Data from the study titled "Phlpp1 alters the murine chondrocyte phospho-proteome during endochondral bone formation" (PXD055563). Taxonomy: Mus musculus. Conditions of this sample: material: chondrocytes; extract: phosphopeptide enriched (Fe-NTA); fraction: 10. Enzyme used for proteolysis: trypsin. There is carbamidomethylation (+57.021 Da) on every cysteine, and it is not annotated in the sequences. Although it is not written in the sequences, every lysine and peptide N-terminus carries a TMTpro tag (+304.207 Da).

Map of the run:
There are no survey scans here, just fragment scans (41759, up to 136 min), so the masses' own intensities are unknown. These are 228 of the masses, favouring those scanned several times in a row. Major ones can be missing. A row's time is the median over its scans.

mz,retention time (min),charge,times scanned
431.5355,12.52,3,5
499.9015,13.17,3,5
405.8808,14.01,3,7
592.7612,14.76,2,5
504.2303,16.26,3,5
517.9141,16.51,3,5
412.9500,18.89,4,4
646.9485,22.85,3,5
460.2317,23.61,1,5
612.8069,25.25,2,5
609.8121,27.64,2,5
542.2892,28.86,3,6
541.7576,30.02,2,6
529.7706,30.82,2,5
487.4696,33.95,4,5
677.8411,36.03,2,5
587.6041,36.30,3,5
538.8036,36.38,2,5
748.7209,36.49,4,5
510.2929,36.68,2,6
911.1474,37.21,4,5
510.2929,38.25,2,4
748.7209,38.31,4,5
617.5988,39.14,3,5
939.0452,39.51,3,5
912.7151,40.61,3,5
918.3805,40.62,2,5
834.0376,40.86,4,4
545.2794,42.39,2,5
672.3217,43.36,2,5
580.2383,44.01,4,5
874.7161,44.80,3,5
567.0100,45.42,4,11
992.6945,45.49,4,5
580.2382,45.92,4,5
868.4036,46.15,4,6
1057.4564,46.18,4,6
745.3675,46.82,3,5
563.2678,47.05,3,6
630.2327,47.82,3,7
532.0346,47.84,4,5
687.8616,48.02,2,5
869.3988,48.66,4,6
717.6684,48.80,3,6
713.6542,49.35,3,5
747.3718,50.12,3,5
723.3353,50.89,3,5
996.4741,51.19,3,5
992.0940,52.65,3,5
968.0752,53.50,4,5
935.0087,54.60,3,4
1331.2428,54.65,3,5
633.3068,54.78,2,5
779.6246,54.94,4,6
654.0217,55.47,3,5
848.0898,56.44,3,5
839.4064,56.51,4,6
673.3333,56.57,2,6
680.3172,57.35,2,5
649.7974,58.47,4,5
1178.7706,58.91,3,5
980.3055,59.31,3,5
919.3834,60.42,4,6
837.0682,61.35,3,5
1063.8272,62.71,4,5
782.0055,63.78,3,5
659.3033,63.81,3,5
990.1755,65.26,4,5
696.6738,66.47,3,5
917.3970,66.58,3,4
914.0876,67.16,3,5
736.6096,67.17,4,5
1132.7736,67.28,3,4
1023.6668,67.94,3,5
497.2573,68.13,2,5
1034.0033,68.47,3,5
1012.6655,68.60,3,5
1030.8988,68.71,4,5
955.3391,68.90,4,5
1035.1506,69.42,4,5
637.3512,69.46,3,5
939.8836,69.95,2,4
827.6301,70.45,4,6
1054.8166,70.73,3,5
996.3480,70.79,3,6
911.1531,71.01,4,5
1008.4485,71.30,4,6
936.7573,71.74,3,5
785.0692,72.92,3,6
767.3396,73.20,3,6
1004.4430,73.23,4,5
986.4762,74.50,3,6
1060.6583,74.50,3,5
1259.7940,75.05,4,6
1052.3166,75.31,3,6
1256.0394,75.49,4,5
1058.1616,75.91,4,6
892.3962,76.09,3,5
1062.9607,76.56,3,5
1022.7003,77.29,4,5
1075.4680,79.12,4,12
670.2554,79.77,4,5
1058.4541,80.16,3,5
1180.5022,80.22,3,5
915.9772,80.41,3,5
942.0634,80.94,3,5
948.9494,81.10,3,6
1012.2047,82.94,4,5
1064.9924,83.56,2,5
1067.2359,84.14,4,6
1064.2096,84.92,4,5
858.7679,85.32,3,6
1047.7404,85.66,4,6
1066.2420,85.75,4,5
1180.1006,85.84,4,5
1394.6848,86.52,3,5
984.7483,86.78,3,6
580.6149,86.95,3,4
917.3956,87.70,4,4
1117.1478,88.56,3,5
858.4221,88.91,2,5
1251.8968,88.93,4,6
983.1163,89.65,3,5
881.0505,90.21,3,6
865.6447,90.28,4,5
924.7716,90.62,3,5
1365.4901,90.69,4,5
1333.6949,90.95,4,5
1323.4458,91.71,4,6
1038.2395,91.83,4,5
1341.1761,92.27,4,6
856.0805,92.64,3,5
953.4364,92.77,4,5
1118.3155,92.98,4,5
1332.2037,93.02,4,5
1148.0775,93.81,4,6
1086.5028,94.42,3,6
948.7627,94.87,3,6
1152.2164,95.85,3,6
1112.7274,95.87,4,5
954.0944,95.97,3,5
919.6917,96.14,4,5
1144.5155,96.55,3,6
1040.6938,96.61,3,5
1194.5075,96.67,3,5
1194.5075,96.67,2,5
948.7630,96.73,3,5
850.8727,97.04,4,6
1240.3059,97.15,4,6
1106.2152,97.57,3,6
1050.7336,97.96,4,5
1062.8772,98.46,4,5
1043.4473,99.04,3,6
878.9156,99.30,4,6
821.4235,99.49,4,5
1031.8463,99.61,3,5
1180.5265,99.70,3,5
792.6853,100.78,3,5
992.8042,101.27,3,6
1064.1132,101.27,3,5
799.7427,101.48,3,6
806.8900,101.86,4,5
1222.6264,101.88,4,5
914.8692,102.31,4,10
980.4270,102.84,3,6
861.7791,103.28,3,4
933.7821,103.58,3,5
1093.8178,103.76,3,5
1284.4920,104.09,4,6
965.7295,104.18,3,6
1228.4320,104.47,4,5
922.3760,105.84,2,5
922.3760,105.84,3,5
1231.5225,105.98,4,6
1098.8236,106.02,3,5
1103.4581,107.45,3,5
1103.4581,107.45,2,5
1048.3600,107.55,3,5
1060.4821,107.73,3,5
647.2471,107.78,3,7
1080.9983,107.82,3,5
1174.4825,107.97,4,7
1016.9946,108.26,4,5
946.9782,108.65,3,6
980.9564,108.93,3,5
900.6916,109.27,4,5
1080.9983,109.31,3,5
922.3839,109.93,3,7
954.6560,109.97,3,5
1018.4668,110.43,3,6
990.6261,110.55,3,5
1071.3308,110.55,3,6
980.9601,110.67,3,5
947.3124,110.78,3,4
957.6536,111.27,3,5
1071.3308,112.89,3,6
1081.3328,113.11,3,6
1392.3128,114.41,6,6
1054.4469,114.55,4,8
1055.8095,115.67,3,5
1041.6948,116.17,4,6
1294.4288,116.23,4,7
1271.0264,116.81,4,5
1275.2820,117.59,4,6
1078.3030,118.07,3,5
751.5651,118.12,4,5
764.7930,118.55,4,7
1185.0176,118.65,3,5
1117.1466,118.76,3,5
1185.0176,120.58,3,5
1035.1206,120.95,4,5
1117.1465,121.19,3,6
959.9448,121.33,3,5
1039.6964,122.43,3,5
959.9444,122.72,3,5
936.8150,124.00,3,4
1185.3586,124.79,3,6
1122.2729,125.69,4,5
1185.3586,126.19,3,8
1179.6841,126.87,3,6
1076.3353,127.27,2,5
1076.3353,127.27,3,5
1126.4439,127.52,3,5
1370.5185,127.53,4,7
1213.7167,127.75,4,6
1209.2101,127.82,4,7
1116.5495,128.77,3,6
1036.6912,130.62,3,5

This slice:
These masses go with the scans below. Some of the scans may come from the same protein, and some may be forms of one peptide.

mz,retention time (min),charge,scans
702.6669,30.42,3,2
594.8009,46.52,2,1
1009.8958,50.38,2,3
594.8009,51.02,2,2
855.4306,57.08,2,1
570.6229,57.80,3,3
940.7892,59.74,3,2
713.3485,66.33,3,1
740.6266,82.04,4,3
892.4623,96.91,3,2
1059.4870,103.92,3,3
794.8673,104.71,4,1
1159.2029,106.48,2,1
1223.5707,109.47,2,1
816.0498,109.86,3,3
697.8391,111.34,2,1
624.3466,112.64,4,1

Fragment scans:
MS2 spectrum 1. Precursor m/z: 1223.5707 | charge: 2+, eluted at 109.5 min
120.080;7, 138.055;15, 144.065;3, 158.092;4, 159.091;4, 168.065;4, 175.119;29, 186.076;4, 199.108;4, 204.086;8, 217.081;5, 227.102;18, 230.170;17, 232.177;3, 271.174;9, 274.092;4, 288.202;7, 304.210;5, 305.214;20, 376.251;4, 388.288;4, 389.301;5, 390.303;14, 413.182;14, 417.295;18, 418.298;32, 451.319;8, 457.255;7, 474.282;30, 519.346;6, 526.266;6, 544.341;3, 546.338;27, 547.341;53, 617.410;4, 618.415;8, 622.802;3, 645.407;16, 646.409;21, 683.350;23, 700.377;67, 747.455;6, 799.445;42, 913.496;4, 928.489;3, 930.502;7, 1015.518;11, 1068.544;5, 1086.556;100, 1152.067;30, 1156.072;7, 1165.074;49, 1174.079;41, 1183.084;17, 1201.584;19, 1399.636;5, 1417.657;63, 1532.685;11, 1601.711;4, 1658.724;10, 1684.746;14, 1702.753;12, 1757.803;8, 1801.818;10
Identified fragments: 175.119 is y1 +R; 288.202 is y2 +L; 474.282 is y3 +W; 700.377 is y5 +PE; 799.445 is y6 +V; 928.489 is y7 +E; 1015.518 is y8 +S; 1086.556 is y9 +A; 1201.584 is y10 +D; 1417.657 is y12 +SE; 1532.685 is y13 +D; 418.298 is b1 +L; 547.341 is b2 +E; 646.409 is b3 +V; 747.455 is b4 +T; 158.092 is y1-NH3; 271.174 is y2-NH3; 457.255 is y3-NH3; 683.350 is y5-NH3; 1068.544 is y9-H2O; 1399.636 is y12-H2O; 1601.711 is y14-H3PO4; 1702.753 is y15-H3PO4; 1801.818 is y16-H3PO4; 390.303 is a1; 519.346 is a2; 618.415 is a3; 199.108 is internal PE-CO; 217.081 is internal SE; 227.102 is internal PE; 413.182 is internal PEW; 526.266 is internal PEWL; 159.091 is immonium W; 305.214 is cleaved tag
Candidate sequences:
- LEVTS[Phospho]DSEDASEVPEWLR, probability 98%
From: Kinesin family member 13B (Kif13b, A0A286YCV9)

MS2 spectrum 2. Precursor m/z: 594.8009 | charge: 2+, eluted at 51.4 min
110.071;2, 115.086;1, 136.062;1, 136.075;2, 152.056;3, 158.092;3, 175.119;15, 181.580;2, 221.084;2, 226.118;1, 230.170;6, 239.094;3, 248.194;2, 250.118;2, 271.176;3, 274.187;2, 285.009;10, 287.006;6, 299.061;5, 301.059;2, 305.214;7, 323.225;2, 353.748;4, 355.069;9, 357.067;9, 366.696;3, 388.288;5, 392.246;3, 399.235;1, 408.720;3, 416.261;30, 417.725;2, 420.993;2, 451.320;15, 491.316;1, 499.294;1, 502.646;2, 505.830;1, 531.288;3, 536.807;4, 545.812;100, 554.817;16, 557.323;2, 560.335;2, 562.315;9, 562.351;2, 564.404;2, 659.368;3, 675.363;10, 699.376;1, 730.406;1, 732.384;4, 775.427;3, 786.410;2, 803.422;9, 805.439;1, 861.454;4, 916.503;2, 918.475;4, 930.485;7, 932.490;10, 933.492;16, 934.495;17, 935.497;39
Identified fragments: 175.119 is y1 +R; 531.288 is y5; 392.246 is b1 +S; 491.316 is b2 +V; 158.092 is y1-NH3; 699.376 is y7-H3PO4; 560.335 is b3-H3PO4; 916.503 is b7-H3PO4; 545.812 is prec-H3PO4^2; 305.214 is cleaved tag
Candidate sequences:
- SVS[Phospho]TPSAR, probability 50%
From: DENN domain containing 4A (Dennd4a, E9Q8V6), if the peptide is right

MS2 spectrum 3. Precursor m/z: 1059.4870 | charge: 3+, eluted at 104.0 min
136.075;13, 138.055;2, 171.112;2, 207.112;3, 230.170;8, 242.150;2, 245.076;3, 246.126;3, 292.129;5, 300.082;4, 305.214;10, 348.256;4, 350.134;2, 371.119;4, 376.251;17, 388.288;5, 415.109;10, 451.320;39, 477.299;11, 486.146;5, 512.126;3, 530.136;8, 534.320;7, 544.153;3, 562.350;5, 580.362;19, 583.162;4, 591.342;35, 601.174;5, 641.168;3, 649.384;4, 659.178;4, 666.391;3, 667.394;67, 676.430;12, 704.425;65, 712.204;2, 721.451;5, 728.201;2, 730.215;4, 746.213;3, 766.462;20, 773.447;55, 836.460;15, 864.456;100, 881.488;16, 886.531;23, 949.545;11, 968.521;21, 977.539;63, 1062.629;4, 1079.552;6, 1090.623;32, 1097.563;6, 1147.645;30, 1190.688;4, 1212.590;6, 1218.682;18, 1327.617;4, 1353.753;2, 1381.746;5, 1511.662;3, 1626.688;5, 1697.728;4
Identified fragments: 451.320 is y1 +K; 580.362 is y2 +E; 667.394 is y3 +S; 766.462 is y4 +V; 881.488 is y5 +D; 968.521 is y6 +S; 1097.563 is y7 +E; 1212.590 is y8 +D; 1327.617 is y9 +D; 376.251 is b1 +A; 477.299 is b2 +T; 534.320 is b3 +G; 591.342 is b4 +G; 704.425 is b5 +L; 864.456 is b6 +C; 977.539 is b7 +L; 1090.623 is b8 +L; 1147.645 is b9 +G; 1218.682 is b10 +A; 1381.746 is b11 +Y; 562.350 is y2-H2O; 649.384 is y3-H2O; 1079.552 is y7-H2O; 1511.662 is y11-H3PO4; 1626.688 is y12-H3PO4; 1697.728 is y13-H3PO4; 348.256 is a1; 676.430 is a5; 836.460 is a6; 949.545 is a7; 1062.629 is a8; 1190.688 is a10; 1353.753 is a11; 171.112 is internal GL; 242.150 is internal LGA; 245.076 is internal DE; 292.129 is internal GAY; 350.134 is internal YAD; 136.075 is immonium Y; 305.214 is cleaved tag
Candidate sequences:
- ATGGLCLLGAYADS[Phospho]DDDESDVSEK, probability 99%
From: Formin-binding protein 4 (Fnbp4, Q6ZQ03)

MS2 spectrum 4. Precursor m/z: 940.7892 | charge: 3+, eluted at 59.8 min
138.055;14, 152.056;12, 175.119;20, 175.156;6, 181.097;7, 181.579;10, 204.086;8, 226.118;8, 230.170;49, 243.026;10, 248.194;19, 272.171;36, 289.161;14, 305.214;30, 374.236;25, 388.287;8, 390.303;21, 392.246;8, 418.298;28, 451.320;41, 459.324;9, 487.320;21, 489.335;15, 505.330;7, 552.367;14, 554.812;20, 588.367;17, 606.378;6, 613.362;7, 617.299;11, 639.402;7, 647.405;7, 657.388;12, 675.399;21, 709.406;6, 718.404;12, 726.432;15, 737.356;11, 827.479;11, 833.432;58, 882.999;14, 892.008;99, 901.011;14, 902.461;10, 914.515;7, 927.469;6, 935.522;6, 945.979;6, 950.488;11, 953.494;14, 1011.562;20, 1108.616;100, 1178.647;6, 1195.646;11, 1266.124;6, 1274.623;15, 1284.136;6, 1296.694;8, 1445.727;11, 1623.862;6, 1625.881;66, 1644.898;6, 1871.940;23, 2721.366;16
Identified fragments: 175.119 is y1 +R; 289.161 is y2 +N; 617.299 is y5 +AQE; 1178.647 is y7 +KE; 418.298 is b1 +I; 489.335 is b2 +A; 718.404 is b5 +GGD; 833.432 is b6 +D; 390.303 is a1; 305.214 is cleaved tag
Candidate sequences:
- IAGGDDPTEVS[Phospho]SEKEAQENR, probability 30%
- IAGGDDPT[Phospho]EVSSEKEAQENR, probability 30%
- IAGGDDPTEVSS[Phospho]EKEAQENR, probability 30%
The peaks do not settle the modification site.
From: Kinesin family member 13B (Kif13b, A0A286YCV9)

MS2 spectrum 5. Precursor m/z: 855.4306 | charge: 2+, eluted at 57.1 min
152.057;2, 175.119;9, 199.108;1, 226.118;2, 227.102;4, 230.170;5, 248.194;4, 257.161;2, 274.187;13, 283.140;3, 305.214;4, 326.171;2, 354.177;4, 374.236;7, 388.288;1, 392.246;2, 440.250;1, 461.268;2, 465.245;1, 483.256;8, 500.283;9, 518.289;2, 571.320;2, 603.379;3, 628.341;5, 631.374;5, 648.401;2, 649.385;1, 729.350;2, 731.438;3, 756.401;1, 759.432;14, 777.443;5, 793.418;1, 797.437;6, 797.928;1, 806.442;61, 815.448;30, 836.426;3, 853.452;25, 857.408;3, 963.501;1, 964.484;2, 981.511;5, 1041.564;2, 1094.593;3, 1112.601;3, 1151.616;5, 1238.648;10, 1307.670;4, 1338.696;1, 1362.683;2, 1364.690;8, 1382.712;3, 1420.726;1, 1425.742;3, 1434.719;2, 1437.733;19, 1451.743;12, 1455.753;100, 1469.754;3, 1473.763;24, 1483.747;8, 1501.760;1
Identified fragments: 175.119 is y1 +R; 274.187 is y2 +V; 500.283 is y4 +PE; 571.320 is y5 +A; 628.341 is y6 +G; 756.401 is y7 +Q; 853.452 is y8 +P; 981.511 is y9 +Q; 1094.593 is y10 +L; 1151.616 is y11 +G; 1238.648 is y12 +S; 729.350 is b4; 857.408 is b5 +Q; 257.161 is y2-NH3; 483.256 is y4-NH3; 836.426 is y8-NH3; 963.501 is y9-H2O; 964.484 is y9-NH3; 461.268 is b2-H3PO4; 518.289 is b3-H3PO4; 631.374 is b4-H3PO4; 759.432 is b5-H3PO4; 1041.564 is b8-H3PO4; 1112.601 is b9-H3PO4; 1338.696 is b11-H3PO4; 806.442 is prec-H3PO4^2; 199.108 is internal PE-CO; 226.118 is internal QP; 227.102 is internal PE; 283.140 is internal PQG; 326.171 is internal PEV; 354.177 is internal QPQ; 305.214 is cleaved tag
Candidate sequences:
- S[Phospho]SGLQPQGAPEVR, probability 85%
- SS[Phospho]GLQPQGAPEVR, probability 10%
The peaks do not settle the modification site.
From: Kinesin family member 13B (Kif13b, A0A286YCV9)

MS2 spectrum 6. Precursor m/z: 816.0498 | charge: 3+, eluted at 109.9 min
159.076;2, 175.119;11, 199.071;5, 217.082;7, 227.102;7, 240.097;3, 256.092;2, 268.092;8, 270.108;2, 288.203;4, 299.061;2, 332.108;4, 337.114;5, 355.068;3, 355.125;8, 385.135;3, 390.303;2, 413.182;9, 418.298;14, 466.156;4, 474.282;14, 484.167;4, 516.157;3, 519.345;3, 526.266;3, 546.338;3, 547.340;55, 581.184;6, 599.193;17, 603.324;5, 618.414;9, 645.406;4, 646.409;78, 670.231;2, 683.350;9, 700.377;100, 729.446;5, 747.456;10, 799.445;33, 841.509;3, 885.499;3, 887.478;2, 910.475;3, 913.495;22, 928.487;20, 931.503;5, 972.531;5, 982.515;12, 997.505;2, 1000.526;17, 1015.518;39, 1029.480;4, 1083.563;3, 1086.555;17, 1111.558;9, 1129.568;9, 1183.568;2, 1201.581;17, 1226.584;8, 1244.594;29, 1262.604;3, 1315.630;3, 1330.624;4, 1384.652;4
Same neutral mass as scan 1, at another charge and at about the same time. Shared peaks include scan 1's y2, y3, y5, y6, y7, y8, y9 and y10.
Identified fragments: 175.119 is y1 +R; 288.203 is y2 +L; 474.282 is y3 +W; 603.324 is y4 +E; 700.377 is y5 +P; 799.445 is y6 +V; 928.487 is y7 +E; 1015.518 is y8 +S; 1086.555 is y9 +A; 1201.581 is y10 +D; 1330.624 is y11 +E; 418.298 is b1 +L; 547.340 is b2 +E; 646.409 is b3 +V; 747.456 is b4 +T; 1029.480 is b6 +S[Phospho]D; 683.350 is y5-NH3; 910.475 is y7-H2O; 997.505 is y8-H2O; 1183.568 is y10-H2O; 729.446 is b4-H2O; 931.503 is b6-H3PO4; 1262.604 is b9-H3PO4; 390.303 is a1; 519.345 is a2; 618.414 is a3; 159.076 is internal AS; 199.071 is internal SE-H2O; 217.082 is internal SE; 227.102 is internal PE; 332.108 is internal DSE; 413.182 is internal PEW; 526.266 is internal PEWL
Candidate sequences:
- LEVTS[Phospho]DSEDASEVPEWLR, probability 95%
From: Kinesin family member 13B (Kif13b, A0A286YCV9)

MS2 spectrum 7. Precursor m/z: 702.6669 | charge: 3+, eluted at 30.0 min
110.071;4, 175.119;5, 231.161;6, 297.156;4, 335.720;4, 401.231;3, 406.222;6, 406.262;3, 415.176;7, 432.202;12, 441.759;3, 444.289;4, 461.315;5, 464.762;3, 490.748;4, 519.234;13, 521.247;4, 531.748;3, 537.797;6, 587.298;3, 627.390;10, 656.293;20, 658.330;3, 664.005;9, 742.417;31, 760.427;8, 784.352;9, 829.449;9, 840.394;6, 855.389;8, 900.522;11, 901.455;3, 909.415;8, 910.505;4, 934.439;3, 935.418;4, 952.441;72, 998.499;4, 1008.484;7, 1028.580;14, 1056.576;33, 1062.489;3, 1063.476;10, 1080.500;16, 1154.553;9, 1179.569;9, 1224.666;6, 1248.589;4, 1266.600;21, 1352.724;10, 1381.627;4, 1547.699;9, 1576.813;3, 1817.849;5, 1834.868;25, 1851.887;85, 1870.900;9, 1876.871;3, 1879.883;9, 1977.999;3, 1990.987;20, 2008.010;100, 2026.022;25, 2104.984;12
Identified fragments: 175.119 is y1 +R; 432.202 is y3 +PC; 519.234 is y4 +S; 656.293 is y5 +H; 784.352 is y6 +Q; 855.389 is y7 +A; 952.441 is y8 +P; 1080.500 is y9 +Q; 1179.569 is y10 +V; 1266.600 is y11 +S; 1381.627 is y12 +D; 461.315 is b1 +R; 231.161 is b1^2; 840.394 is b4 +PS[Phospho]D; 1154.553 is b7 +SVQ; 415.176 is y3-NH3; 934.439 is y8-H2O; 935.418 is y8-NH3; 1062.489 is y9-H2O; 1063.476 is y9-NH3; 531.748 is y9-H2O^2; 1248.589 is y11-H2O; 1547.699 is y14-H3PO4; 627.390 is b3-H3PO4; 742.417 is b4-H3PO4; 829.449 is b5-H3PO4; 909.415 is b5-H2O; 1008.484 is b6-H2O; 464.762 is b6-H3PO4^2; 1056.576 is b7-H3PO4; 1224.666 is b9-H3PO4; 1352.724 is b10-H3PO4; 1576.813 is b12-H3PO4; 297.156 is internal QPA; 521.247 is internal PAQHS; 110.071 is immonium H
Candidate sequences:
- RPS[Phospho]DSVQPAQHSPCR, probability 99%
From: Rhotekin (Rtkn, Q8C6B2)

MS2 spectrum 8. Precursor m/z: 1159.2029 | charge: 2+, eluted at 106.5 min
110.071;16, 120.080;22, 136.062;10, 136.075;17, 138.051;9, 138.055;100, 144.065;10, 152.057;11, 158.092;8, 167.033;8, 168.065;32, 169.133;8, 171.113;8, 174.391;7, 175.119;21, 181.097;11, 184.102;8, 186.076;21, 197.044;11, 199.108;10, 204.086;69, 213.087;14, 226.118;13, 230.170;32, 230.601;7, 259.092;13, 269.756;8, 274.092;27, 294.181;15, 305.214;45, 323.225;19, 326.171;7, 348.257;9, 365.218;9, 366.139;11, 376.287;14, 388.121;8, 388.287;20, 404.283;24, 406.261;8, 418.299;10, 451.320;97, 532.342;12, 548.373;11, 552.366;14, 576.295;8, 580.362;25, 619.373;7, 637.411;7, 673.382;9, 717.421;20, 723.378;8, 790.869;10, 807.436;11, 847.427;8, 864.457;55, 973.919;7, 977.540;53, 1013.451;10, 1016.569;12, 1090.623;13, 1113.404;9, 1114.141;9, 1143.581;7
Identified fragments: nothing assigned
Candidate sequences: none found

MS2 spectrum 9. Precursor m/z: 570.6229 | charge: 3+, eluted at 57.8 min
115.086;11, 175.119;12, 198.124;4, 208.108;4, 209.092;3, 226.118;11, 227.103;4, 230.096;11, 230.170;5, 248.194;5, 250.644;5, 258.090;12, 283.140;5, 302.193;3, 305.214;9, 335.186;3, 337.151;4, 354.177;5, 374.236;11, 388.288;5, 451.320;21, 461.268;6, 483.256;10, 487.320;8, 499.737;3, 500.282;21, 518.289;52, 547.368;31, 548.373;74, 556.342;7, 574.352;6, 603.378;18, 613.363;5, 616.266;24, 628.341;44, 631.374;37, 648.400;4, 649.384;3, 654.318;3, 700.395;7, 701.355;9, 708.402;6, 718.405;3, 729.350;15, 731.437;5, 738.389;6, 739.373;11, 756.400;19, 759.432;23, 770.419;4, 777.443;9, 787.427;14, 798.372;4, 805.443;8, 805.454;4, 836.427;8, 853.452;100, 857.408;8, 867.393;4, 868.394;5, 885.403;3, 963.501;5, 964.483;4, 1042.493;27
The same neutral mass as scan 5, at another charge. Recurring here: scan 5's b4, b5, y1, y4, y6, y7 and y8.
Identified fragments: 175.119 is y1 +R; 500.282 is y4 +PEV; 250.644 is y4^2; 628.341 is y6 +GA; 756.400 is y7 +Q; 853.452 is y8 +P; 616.266 is b3 +S[Phospho]SG; 729.350 is b4 +L; 857.408 is b5 +Q; 483.256 is y4-NH3; 738.389 is y7-H2O; 739.373 is y7-NH3; 836.427 is y8-NH3; 963.501 is y9-H2O; 964.483 is y9-NH3; 461.268 is b2-H3PO4; 518.289 is b3-H3PO4; 631.374 is b4-H3PO4; 759.432 is b5-H3PO4; 701.355 is a4; 198.124 is internal QP-CO; 209.092 is internal PE-H2O; 226.118 is internal QP; 227.103 is internal PE; 283.140 is internal PQG; 354.177 is internal QPQ; 305.214 is cleaved tag
Candidate sequences:
- S[Phospho]SGLQPQGAPEVR, probability 65%
- SS[Phospho]GLQPQGAPEVR, probability 35%
The peaks do not settle the modification site.
From: Kinesin family member 13B (Kif13b, A0A286YCV9)

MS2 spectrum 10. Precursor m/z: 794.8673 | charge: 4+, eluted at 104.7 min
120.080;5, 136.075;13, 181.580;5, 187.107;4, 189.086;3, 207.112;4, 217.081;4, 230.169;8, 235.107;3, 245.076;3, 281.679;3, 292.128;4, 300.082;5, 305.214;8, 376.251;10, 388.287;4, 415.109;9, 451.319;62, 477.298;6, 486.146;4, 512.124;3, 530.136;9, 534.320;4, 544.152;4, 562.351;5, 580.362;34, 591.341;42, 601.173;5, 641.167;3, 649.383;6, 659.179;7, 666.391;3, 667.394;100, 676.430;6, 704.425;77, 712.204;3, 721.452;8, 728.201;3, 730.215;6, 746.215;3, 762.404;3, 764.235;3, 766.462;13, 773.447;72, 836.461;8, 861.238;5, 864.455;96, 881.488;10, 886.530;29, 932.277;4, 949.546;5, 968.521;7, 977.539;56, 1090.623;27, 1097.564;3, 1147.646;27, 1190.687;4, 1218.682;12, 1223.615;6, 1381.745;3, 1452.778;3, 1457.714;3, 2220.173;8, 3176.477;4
Same neutral mass as scan 3, at another charge. The peaks in common include scan 3's b11, y1, y2, y3, y4, y5, y6 and y7.
Identified fragments: 451.319 is y1 +K; 580.362 is y2 +E; 667.394 is y3 +S; 766.462 is y4 +V; 881.488 is y5 +D; 968.521 is y6 +S; 1097.564 is y7 +E; 376.251 is b1 +A; 477.298 is b2 +T; 534.320 is b3 +G; 591.341 is b4 +G; 704.425 is b5 +L; 864.455 is b6 +C; 977.539 is b7 +L; 1090.623 is b8 +L; 1147.646 is b9 +G; 1218.682 is b10 +A; 1381.745 is b11 +Y; 1452.778 is b12 +A; 562.351 is y2-H2O; 281.679 is y2-H2O^2; 649.383 is y3-H2O; 676.430 is a5; 836.461 is a6; 949.546 is a7; 1190.687 is a10; 187.107 is internal VS; 189.086 is internal ES-CO; 207.112 is internal AY-CO; 217.081 is internal ES; 235.107 is internal AY; 245.076 is internal DE; 292.128 is internal GAY; 136.075 is immonium Y; 305.214 is cleaved tag
Candidate sequences:
- ATGGLCLLGAYADS[Phospho]DDDESDVSEK, probability 99%
From: Formin-binding protein 4 (Fnbp4, Q6ZQ03)

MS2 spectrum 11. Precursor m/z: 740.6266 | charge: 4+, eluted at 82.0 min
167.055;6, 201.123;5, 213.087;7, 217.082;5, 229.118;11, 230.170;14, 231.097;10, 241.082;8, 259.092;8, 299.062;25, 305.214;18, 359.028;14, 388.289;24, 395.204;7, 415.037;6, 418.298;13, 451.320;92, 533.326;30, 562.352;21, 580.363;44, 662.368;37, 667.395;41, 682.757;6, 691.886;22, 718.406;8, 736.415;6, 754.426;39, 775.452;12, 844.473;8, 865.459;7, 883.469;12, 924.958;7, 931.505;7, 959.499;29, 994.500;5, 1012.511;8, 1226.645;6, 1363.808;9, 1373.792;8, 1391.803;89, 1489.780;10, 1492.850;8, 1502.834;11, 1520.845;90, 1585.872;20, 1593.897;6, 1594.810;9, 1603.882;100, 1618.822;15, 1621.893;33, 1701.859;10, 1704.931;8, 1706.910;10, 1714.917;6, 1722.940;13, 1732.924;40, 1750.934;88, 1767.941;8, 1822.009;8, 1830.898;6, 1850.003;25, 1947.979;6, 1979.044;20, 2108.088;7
Identified fragments: 451.320 is y1 +K; 580.363 is y2 +E; 667.395 is y3 +S; 754.426 is y4 +S; 883.469 is y5 +E; 1012.511 is y6 +E; 418.298 is b1 +I; 533.326 is b2 +D; 662.368 is b3 +E; 775.452 is b4 +I; 1489.780 is b7 +S[Phospho]DK; 1618.822 is b8 +E; 924.958 is b10^2 +TE; 1947.979 is b11 +V; 562.352 is y2-H2O; 736.415 is y4-H2O; 865.459 is y5-H2O; 994.500 is y6-H2O; 844.473 is b5-H3PO4; 959.499 is b6-H3PO4; 1391.803 is b7-H3PO4; 1520.845 is b8-H3PO4; 1621.893 is b9-H3PO4; 1701.859 is b9-H2O; 1750.934 is b10-H3PO4; 1830.898 is b10-H2O; 1850.003 is b11-H3PO4; 1979.044 is b12-H3PO4; 2108.088 is b13-H3PO4; 201.123 is internal EV-CO; 213.087 is internal ET-H2O; 217.082 is internal ES; 229.118 is internal EV; 231.097 is internal ET; 241.082 is internal EE-H2O; 259.092 is internal EE; 305.214 is cleaved tag
Candidate sequences:
- IDEIS[Phospho]DKETEVEESSEK, probability 99%
From: Formin-binding protein 4 (Fnbp4, Q6ZQ03)

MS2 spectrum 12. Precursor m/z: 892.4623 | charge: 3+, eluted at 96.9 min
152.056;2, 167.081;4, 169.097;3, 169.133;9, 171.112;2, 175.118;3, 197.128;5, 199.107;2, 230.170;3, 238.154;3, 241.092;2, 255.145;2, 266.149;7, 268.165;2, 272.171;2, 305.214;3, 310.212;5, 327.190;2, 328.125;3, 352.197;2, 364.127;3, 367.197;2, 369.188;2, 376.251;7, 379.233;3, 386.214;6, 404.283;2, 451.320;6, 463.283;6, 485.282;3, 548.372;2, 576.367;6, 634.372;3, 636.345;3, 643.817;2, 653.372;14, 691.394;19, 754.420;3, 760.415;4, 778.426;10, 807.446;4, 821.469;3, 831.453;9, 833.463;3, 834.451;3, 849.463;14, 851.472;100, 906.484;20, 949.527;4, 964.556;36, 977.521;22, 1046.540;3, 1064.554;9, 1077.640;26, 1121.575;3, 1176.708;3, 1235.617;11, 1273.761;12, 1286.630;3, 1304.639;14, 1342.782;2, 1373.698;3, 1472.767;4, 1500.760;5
Identified fragments: 175.118 is y1 +R; 272.171 is y2 +P; 386.214 is y4 +GG; 485.282 is y5 +V; 653.372 is y7 +PA; 327.190 is y7^2; 754.420 is y8 +T; 851.472 is y9 +P; 964.556 is y10 +L; 1077.640 is y11 +L; 1176.708 is y12 +V; 1273.761 is y13 +P; 376.251 is b1 +A; 463.283 is b2 +S; 576.367 is b3 +L; 691.394 is b4 +D; 778.426 is b5 +S; 849.463 is b6 +A; 906.484 is b7 +G; 977.521 is b8 +A; 1064.554 is b9 +S; 1121.575 is b10 +G; 1235.617 is b11 +N; 255.145 is y2-NH3; 369.188 is y4-NH3; 636.345 is y7-NH3; 833.463 is y9-H2O; 834.451 is y9-NH3; 1342.782 is y14-H3PO4; 760.415 is b5-H2O; 831.453 is b6-H2O; 1046.540 is b9-H2O; 1304.639 is b12-H3PO4; 1500.760 is b14-H3PO4; 548.372 is a3; 821.469 is a6; 949.527 is a8; 169.097 is internal PA; 169.133 is internal PV-CO; 171.112 is internal AV; 197.128 is internal PV; 199.107 is internal PT; 268.165 is internal PAV; 310.212 is internal PVL; 364.127 is internal S[Phospho]PV; 367.197 is internal PTPA; 305.214 is cleaved tag
Candidate sequences:
- ASLDSAGASGNS[Phospho]PVLLPTPAVGGPR, probability 99%
From: Rhotekin (Rtkn, Q8C6B2)

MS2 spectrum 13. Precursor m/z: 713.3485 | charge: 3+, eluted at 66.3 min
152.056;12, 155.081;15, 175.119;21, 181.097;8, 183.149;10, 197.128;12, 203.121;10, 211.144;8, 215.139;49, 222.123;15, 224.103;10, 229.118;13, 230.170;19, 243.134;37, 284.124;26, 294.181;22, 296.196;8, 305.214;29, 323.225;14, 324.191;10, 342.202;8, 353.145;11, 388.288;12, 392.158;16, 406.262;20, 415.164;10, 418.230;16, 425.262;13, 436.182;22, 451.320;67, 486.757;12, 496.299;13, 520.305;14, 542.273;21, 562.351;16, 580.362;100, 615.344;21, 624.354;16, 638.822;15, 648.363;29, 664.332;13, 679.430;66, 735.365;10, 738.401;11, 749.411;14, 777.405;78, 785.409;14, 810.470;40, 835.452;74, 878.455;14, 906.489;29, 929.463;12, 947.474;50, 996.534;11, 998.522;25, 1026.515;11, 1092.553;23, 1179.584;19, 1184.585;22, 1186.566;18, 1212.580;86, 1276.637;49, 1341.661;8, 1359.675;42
Identified fragments: 451.320 is y1 +K; 580.362 is y2 +E; 679.430 is y3 +V; 810.470 is y4 +M; 996.534 is y6 +GE; 406.262 is b1 +T; 520.305 is b2 +N; 648.363 is b3 +Q; 777.405 is b4 +E; 878.455 is b5 +T; 562.351 is y2-H2O; 947.474 is b6-H3PO4; 749.411 is a4; 284.124 is internal PGE; 415.164 is internal PGEM; 305.214 is cleaved tag
Candidate sequences:
- TNQETS[Phospho]PGEMVEK, probability 98%
From: DENN domain containing 4A (Dennd4a, E9Q8V6)

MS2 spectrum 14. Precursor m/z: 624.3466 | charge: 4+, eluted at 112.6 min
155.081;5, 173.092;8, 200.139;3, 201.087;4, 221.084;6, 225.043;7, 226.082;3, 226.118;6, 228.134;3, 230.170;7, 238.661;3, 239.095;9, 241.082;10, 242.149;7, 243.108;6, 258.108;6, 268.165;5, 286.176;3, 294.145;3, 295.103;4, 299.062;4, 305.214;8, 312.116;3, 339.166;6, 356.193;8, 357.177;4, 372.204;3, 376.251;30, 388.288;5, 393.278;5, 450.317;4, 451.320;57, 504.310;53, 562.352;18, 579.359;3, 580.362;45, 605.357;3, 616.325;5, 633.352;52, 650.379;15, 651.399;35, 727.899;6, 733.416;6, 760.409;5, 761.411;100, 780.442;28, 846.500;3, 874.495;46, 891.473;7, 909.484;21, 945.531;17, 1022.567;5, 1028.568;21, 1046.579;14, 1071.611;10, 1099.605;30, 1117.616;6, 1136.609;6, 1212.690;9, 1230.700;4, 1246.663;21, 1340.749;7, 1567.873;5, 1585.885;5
Identified fragments: 451.320 is y1 +K; 580.362 is y2 +E; 651.399 is y3 +A; 780.442 is y4 +E; 909.484 is y5 +E; 1022.567 is y6 +L; 1136.609 is y7 +N; 376.251 is b1 +A; 504.310 is b2 +Q; 633.352 is b3 +E; 761.411 is b4 +Q; 874.495 is b5 +L; 945.531 is b6 +A; 1046.579 is b7 +T; 1117.616 is b8 +A; 1230.700 is b9 +L; 1585.885 is b12 +QNL; 562.352 is y2-H2O; 891.473 is y5-H2O; 1246.663 is y8-H2O; 616.325 is b3-NH3; 1028.568 is b7-H2O; 1099.605 is b8-H2O; 1212.690 is b9-H2O; 1340.749 is b10-H2O; 1567.873 is b12-H2O; 605.357 is a3; 733.416 is a4; 846.500 is a5; 155.081 is internal AT-H2O; 173.092 is internal AT; 200.139 is internal NL-CO; 201.087 is internal EA; 228.134 is internal NL; 242.149 is internal QL; 243.108 is internal QN; 258.108 is internal QE; 268.165 is internal LAT-H2O; 286.176 is internal LAT; 339.166 is internal NLE-H2O; 356.193 is internal LQN; 357.177 is internal NLE; 305.214 is cleaved tag
Candidate sequences:
- AQEQLATALQNLEEAEK, probability 99%
From: Tropomyosin alpha-4 chain (Tpm4, Q6IRU2)

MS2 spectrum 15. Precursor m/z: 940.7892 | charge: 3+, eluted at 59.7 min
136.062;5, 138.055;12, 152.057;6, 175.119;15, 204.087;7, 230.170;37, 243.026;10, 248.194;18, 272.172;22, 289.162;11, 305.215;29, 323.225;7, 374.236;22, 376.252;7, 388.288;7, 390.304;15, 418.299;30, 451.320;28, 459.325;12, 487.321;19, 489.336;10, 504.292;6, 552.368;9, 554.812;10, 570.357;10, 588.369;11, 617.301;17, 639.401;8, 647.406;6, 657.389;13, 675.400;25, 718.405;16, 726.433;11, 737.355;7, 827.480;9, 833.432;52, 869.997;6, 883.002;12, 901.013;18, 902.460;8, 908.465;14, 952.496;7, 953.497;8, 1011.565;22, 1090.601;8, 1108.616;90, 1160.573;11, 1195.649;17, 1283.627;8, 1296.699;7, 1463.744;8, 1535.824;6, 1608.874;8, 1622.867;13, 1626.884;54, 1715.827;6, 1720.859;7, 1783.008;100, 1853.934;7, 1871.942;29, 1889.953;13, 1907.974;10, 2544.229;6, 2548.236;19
Identified fragments: 175.119 is y1 +R; 289.162 is y2 +N; 617.301 is y5 +AQE; 418.299 is b1 +I; 489.336 is b2 +A; 718.405 is b5 +GGD; 833.432 is b6 +D; 1160.573 is b9 +PTE; 1463.744 is y10-H3PO4; 1889.953 is y14-H3PO4; 390.304 is a1; 305.215 is cleaved tag
Candidate sequences:
- IAGGDDPTEVSS[Phospho]EKEAQENR, probability 50%
- IAGGDDPTEVS[Phospho]SEKEAQENR, probability 35%
The peaks do not settle the modification site.
From: Kinesin family member 13B (Kif13b, A0A286YCV9)

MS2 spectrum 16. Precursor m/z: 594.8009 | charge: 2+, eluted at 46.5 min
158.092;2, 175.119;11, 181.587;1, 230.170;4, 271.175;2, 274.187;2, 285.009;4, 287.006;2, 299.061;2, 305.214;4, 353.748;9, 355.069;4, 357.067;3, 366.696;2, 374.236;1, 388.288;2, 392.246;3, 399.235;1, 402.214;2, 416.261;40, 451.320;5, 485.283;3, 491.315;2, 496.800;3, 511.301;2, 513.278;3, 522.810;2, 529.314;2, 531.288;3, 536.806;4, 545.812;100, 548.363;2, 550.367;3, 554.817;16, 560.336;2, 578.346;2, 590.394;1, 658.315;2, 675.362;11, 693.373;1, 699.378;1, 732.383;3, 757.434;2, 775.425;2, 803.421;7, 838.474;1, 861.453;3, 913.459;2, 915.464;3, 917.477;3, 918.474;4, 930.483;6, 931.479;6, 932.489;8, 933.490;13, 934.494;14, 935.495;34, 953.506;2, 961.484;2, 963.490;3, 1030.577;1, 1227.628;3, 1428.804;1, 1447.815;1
Identified fragments: 175.119 is y1 +R; 531.288 is y5; 392.246 is b1 +S; 491.315 is b2 +V; 658.315 is b3 +S[Phospho]; 158.092 is y1-NH3; 513.278 is y5-H2O; 699.378 is y7-H3PO4; 560.336 is b3-H3PO4; 545.812 is prec-H3PO4^2; 305.214 is cleaved tag
Candidate sequences:
- SVS[Phospho]TPSAR, probability 25%
- SVST[Phospho]PSAR, probability 10%
The peaks do not settle the modification site.
From: DENN domain containing 4A (Dennd4a, E9Q8V6), if the peptide is right

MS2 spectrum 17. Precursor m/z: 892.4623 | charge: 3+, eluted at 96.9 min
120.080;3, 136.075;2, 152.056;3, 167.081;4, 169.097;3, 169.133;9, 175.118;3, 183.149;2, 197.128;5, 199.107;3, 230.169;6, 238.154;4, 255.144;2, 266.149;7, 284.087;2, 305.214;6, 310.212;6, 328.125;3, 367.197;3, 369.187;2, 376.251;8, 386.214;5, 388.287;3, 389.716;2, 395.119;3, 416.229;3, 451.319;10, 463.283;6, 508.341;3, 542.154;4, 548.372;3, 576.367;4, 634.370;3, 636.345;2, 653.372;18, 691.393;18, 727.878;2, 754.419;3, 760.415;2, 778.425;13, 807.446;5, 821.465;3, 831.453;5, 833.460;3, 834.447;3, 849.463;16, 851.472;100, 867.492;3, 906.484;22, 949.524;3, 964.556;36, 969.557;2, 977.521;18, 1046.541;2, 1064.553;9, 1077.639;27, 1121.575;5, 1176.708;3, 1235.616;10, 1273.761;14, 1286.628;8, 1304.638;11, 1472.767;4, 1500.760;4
The same precursor as scan 12 and at about the same time. Recurring here: scan 12's y4, y7, y8, y9, y10, y11, y12 and y13.
Identified fragments: 175.118 is y1 +R; 386.214 is y4 +GGP; 653.372 is y7 +PAV; 754.419 is y8 +T; 851.472 is y9 +P; 964.556 is y10 +L; 1077.639 is y11 +L; 1176.708 is y12 +V; 1273.761 is y13 +P; 376.251 is b1 +A; 463.283 is b2 +S; 576.367 is b3 +L; 691.393 is b4 +D; 778.425 is b5 +S; 849.463 is b6 +A; 906.484 is b7 +G; 977.521 is b8 +A; 1064.553 is b9 +S; 1121.575 is b10 +G; 1235.616 is b11 +N; 255.144 is y2-NH3; 369.187 is y4-NH3; 636.345 is y7-NH3; 833.460 is y9-H2O; 834.447 is y9-NH3; 760.415 is b5-H2O; 831.453 is b6-H2O; 1046.541 is b9-H2O; 1304.638 is b12-H3PO4; 1500.760 is b14-H3PO4; 548.372 is a3; 821.465 is a6; 949.524 is a8; 169.097 is internal PA; 169.133 is internal PV-CO; 197.128 is internal PV; 199.107 is internal PT; 310.212 is internal PVL; 367.197 is internal PTPA; 305.214 is cleaved tag
Candidate sequences:
- ASLDSAGASGNS[Phospho]PVLLPTPAVGGPR, probability 99%
From: Rhotekin (Rtkn, Q8C6B2)

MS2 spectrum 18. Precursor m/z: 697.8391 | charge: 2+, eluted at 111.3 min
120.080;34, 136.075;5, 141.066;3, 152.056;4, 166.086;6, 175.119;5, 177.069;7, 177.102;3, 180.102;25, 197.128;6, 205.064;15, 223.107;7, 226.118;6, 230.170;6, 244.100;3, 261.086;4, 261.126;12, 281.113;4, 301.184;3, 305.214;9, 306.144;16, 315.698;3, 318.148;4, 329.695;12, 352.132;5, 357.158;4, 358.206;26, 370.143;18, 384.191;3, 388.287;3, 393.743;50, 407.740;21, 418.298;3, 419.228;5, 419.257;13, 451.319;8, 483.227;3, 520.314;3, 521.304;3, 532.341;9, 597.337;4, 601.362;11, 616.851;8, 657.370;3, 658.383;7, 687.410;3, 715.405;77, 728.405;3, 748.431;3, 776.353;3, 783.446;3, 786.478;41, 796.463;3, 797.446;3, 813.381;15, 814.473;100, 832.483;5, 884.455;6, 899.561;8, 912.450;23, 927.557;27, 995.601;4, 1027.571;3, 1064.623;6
Identified fragments: 166.086 is y1 +F; 223.107 is y2 +G; 370.143 is y3 +M[Oxidation]; 483.227 is y4 +L; 419.257 is b1 +N; 532.341 is b2 +L; 813.381 is b5 +S[Phospho]GG; 912.450 is b6 +V; 306.144 is y3-CH4SO; 352.132 is y3-H2O; 419.228 is y4-CH4SO; 601.362 is b3-H3PO4; 658.383 is b4-H3PO4; 715.405 is b5-H3PO4; 814.473 is b6-H3PO4; 927.557 is b7-H3PO4; 884.455 is a6; 177.069 is internal M[Oxidation]G-CO; 205.064 is internal M[Oxidation]G; 261.126 is internal LM[Oxidation]; 318.148 is internal LM[Oxidation]G; 120.080 is immonium F; 305.214 is cleaved tag
Candidate sequences:
- NLS[Phospho]GGVLM[Oxidation]GF, probability 99%
From: DENN domain containing 4A (Dennd4a, E9Q8V6)

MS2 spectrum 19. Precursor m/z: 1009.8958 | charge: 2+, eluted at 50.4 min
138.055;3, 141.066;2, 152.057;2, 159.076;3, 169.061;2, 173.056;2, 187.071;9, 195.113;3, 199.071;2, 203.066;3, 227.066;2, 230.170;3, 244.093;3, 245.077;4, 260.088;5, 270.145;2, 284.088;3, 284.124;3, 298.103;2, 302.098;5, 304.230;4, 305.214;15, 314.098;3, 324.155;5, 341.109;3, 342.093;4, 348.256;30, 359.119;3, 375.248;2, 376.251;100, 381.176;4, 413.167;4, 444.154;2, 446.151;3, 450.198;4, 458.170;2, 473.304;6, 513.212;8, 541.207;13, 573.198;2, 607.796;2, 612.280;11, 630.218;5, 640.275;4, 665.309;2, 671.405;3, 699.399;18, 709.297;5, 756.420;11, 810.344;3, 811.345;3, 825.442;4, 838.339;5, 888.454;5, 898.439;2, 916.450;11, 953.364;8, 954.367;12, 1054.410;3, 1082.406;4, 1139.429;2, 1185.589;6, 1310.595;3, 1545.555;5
Identified fragments: 376.251 is b1 +A; 473.304 is b2 +P; 699.399 is b4 +PE; 756.420 is b5 +G; 916.450 is b6 +C; 203.066 is y2-H3PO4; 260.088 is y3-H3PO4; 446.151 is y5-H3PO4; 1545.555 is y15-H3PO4; 898.439 is b6-H2O; 348.256 is a1; 671.405 is a4; 888.454 is a6; 159.076 is internal EG-CO; 169.061 is internal EG-H2O; 173.056 is internal GD; 187.071 is internal EG; 195.113 is internal PP; 227.066 is internal ED-H2O; 244.093 is internal GEG; 245.077 is internal ED; 284.088 is internal DEG-H2O; 284.124 is internal PEG; 302.098 is internal DEG; 324.155 is internal PPE; 359.119 is internal GEGD; 381.176 is internal PPEG; 444.154 is internal PEGC; 541.207 is internal PPEGC; 640.275 is internal PPEGCV; 305.214 is cleaved tag
Candidate sequences:
- APPEGCVSEDEGEGDS[Phospho], probability 80%
- APPEGCVS[Phospho]EDEGEGDS, probability 15%
The peaks do not settle the modification site.
From: TBC1 domain family member 2A (Tbc1d2, B1AVH7)

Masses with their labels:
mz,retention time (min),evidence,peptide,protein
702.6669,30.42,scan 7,RPS[Phospho]DSVQPAQHSPCR,Rtkn
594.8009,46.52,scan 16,SVS[Phospho]TPSAR (only a guess),"Dennd4a, if the peptide is right"
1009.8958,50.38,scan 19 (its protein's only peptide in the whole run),APPEGCVSEDEGEGDS[Phospho] (site uncertain),Tbc1d2 (rests on one peptide)
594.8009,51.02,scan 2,SVS[Phospho]TPSAR (uncertain),"Dennd4a, if the peptide is right"
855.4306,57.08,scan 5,S[Phospho]SGLQPQGAPEVR (site uncertain),Kif13b
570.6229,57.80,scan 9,S[Phospho]SGLQPQGAPEVR (site uncertain),Kif13b
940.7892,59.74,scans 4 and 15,IAGGDDPTEVSS[Phospho]EKEAQENR (site uncertain),Kif13b
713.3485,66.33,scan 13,TNQETS[Phospho]PGEMVEK,Dennd4a
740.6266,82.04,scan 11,IDEIS[Phospho]DKETEVEESSEK,Fnbp4
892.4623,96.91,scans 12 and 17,ASLDSAGASGNS[Phospho]PVLLPTPAVGGPR,Rtkn
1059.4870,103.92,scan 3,ATGGLCLLGAYADS[Phospho]DDDESDVSEK,Fnbp4
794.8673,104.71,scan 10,ATGGLCLLGAYADS[Phospho]DDDESDVSEK,Fnbp4
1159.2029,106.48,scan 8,unknown,-
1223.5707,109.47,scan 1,LEVTS[Phospho]DSEDASEVPEWLR,Kif13b
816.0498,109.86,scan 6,LEVTS[Phospho]DSEDASEVPEWLR,Kif13b
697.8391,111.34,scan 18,NLS[Phospho]GGVLM[Oxidation]GF,Dennd4a
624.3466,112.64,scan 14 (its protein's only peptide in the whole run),AQEQLATALQNLEEAEK,Tpm4 (rests on one peptide)

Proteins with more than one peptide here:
- Scans 1, 4, 5, 6, 9 and 15: 3 peptides of Kinesin family member 13B (Kif13b, A0A286YCV9). These scans cover residues 848-867, 1705-1722 and 1798-1810 of its 1847 residues.
- Scans 3, 10 and 11: 2 peptides of Formin-binding protein 4 (Fnbp4, Q6ZQ03). These scans cover residues 107-130 and 503-519 of its 1031 residues.
- Scans 7, 12 and 17: 2 peptides of Rhotekin (Rtkn, Q8C6B2). These scans cover residues 104-118 and 231-255 of its 564 residues.
- Scans 13 and 18: 2 peptides of DENN domain containing 4A (Dennd4a, E9Q8V6). These scans cover residues 1034-1043 and 1048-1060 of its 1869 residues. Scans 2 and 16 may belong here too.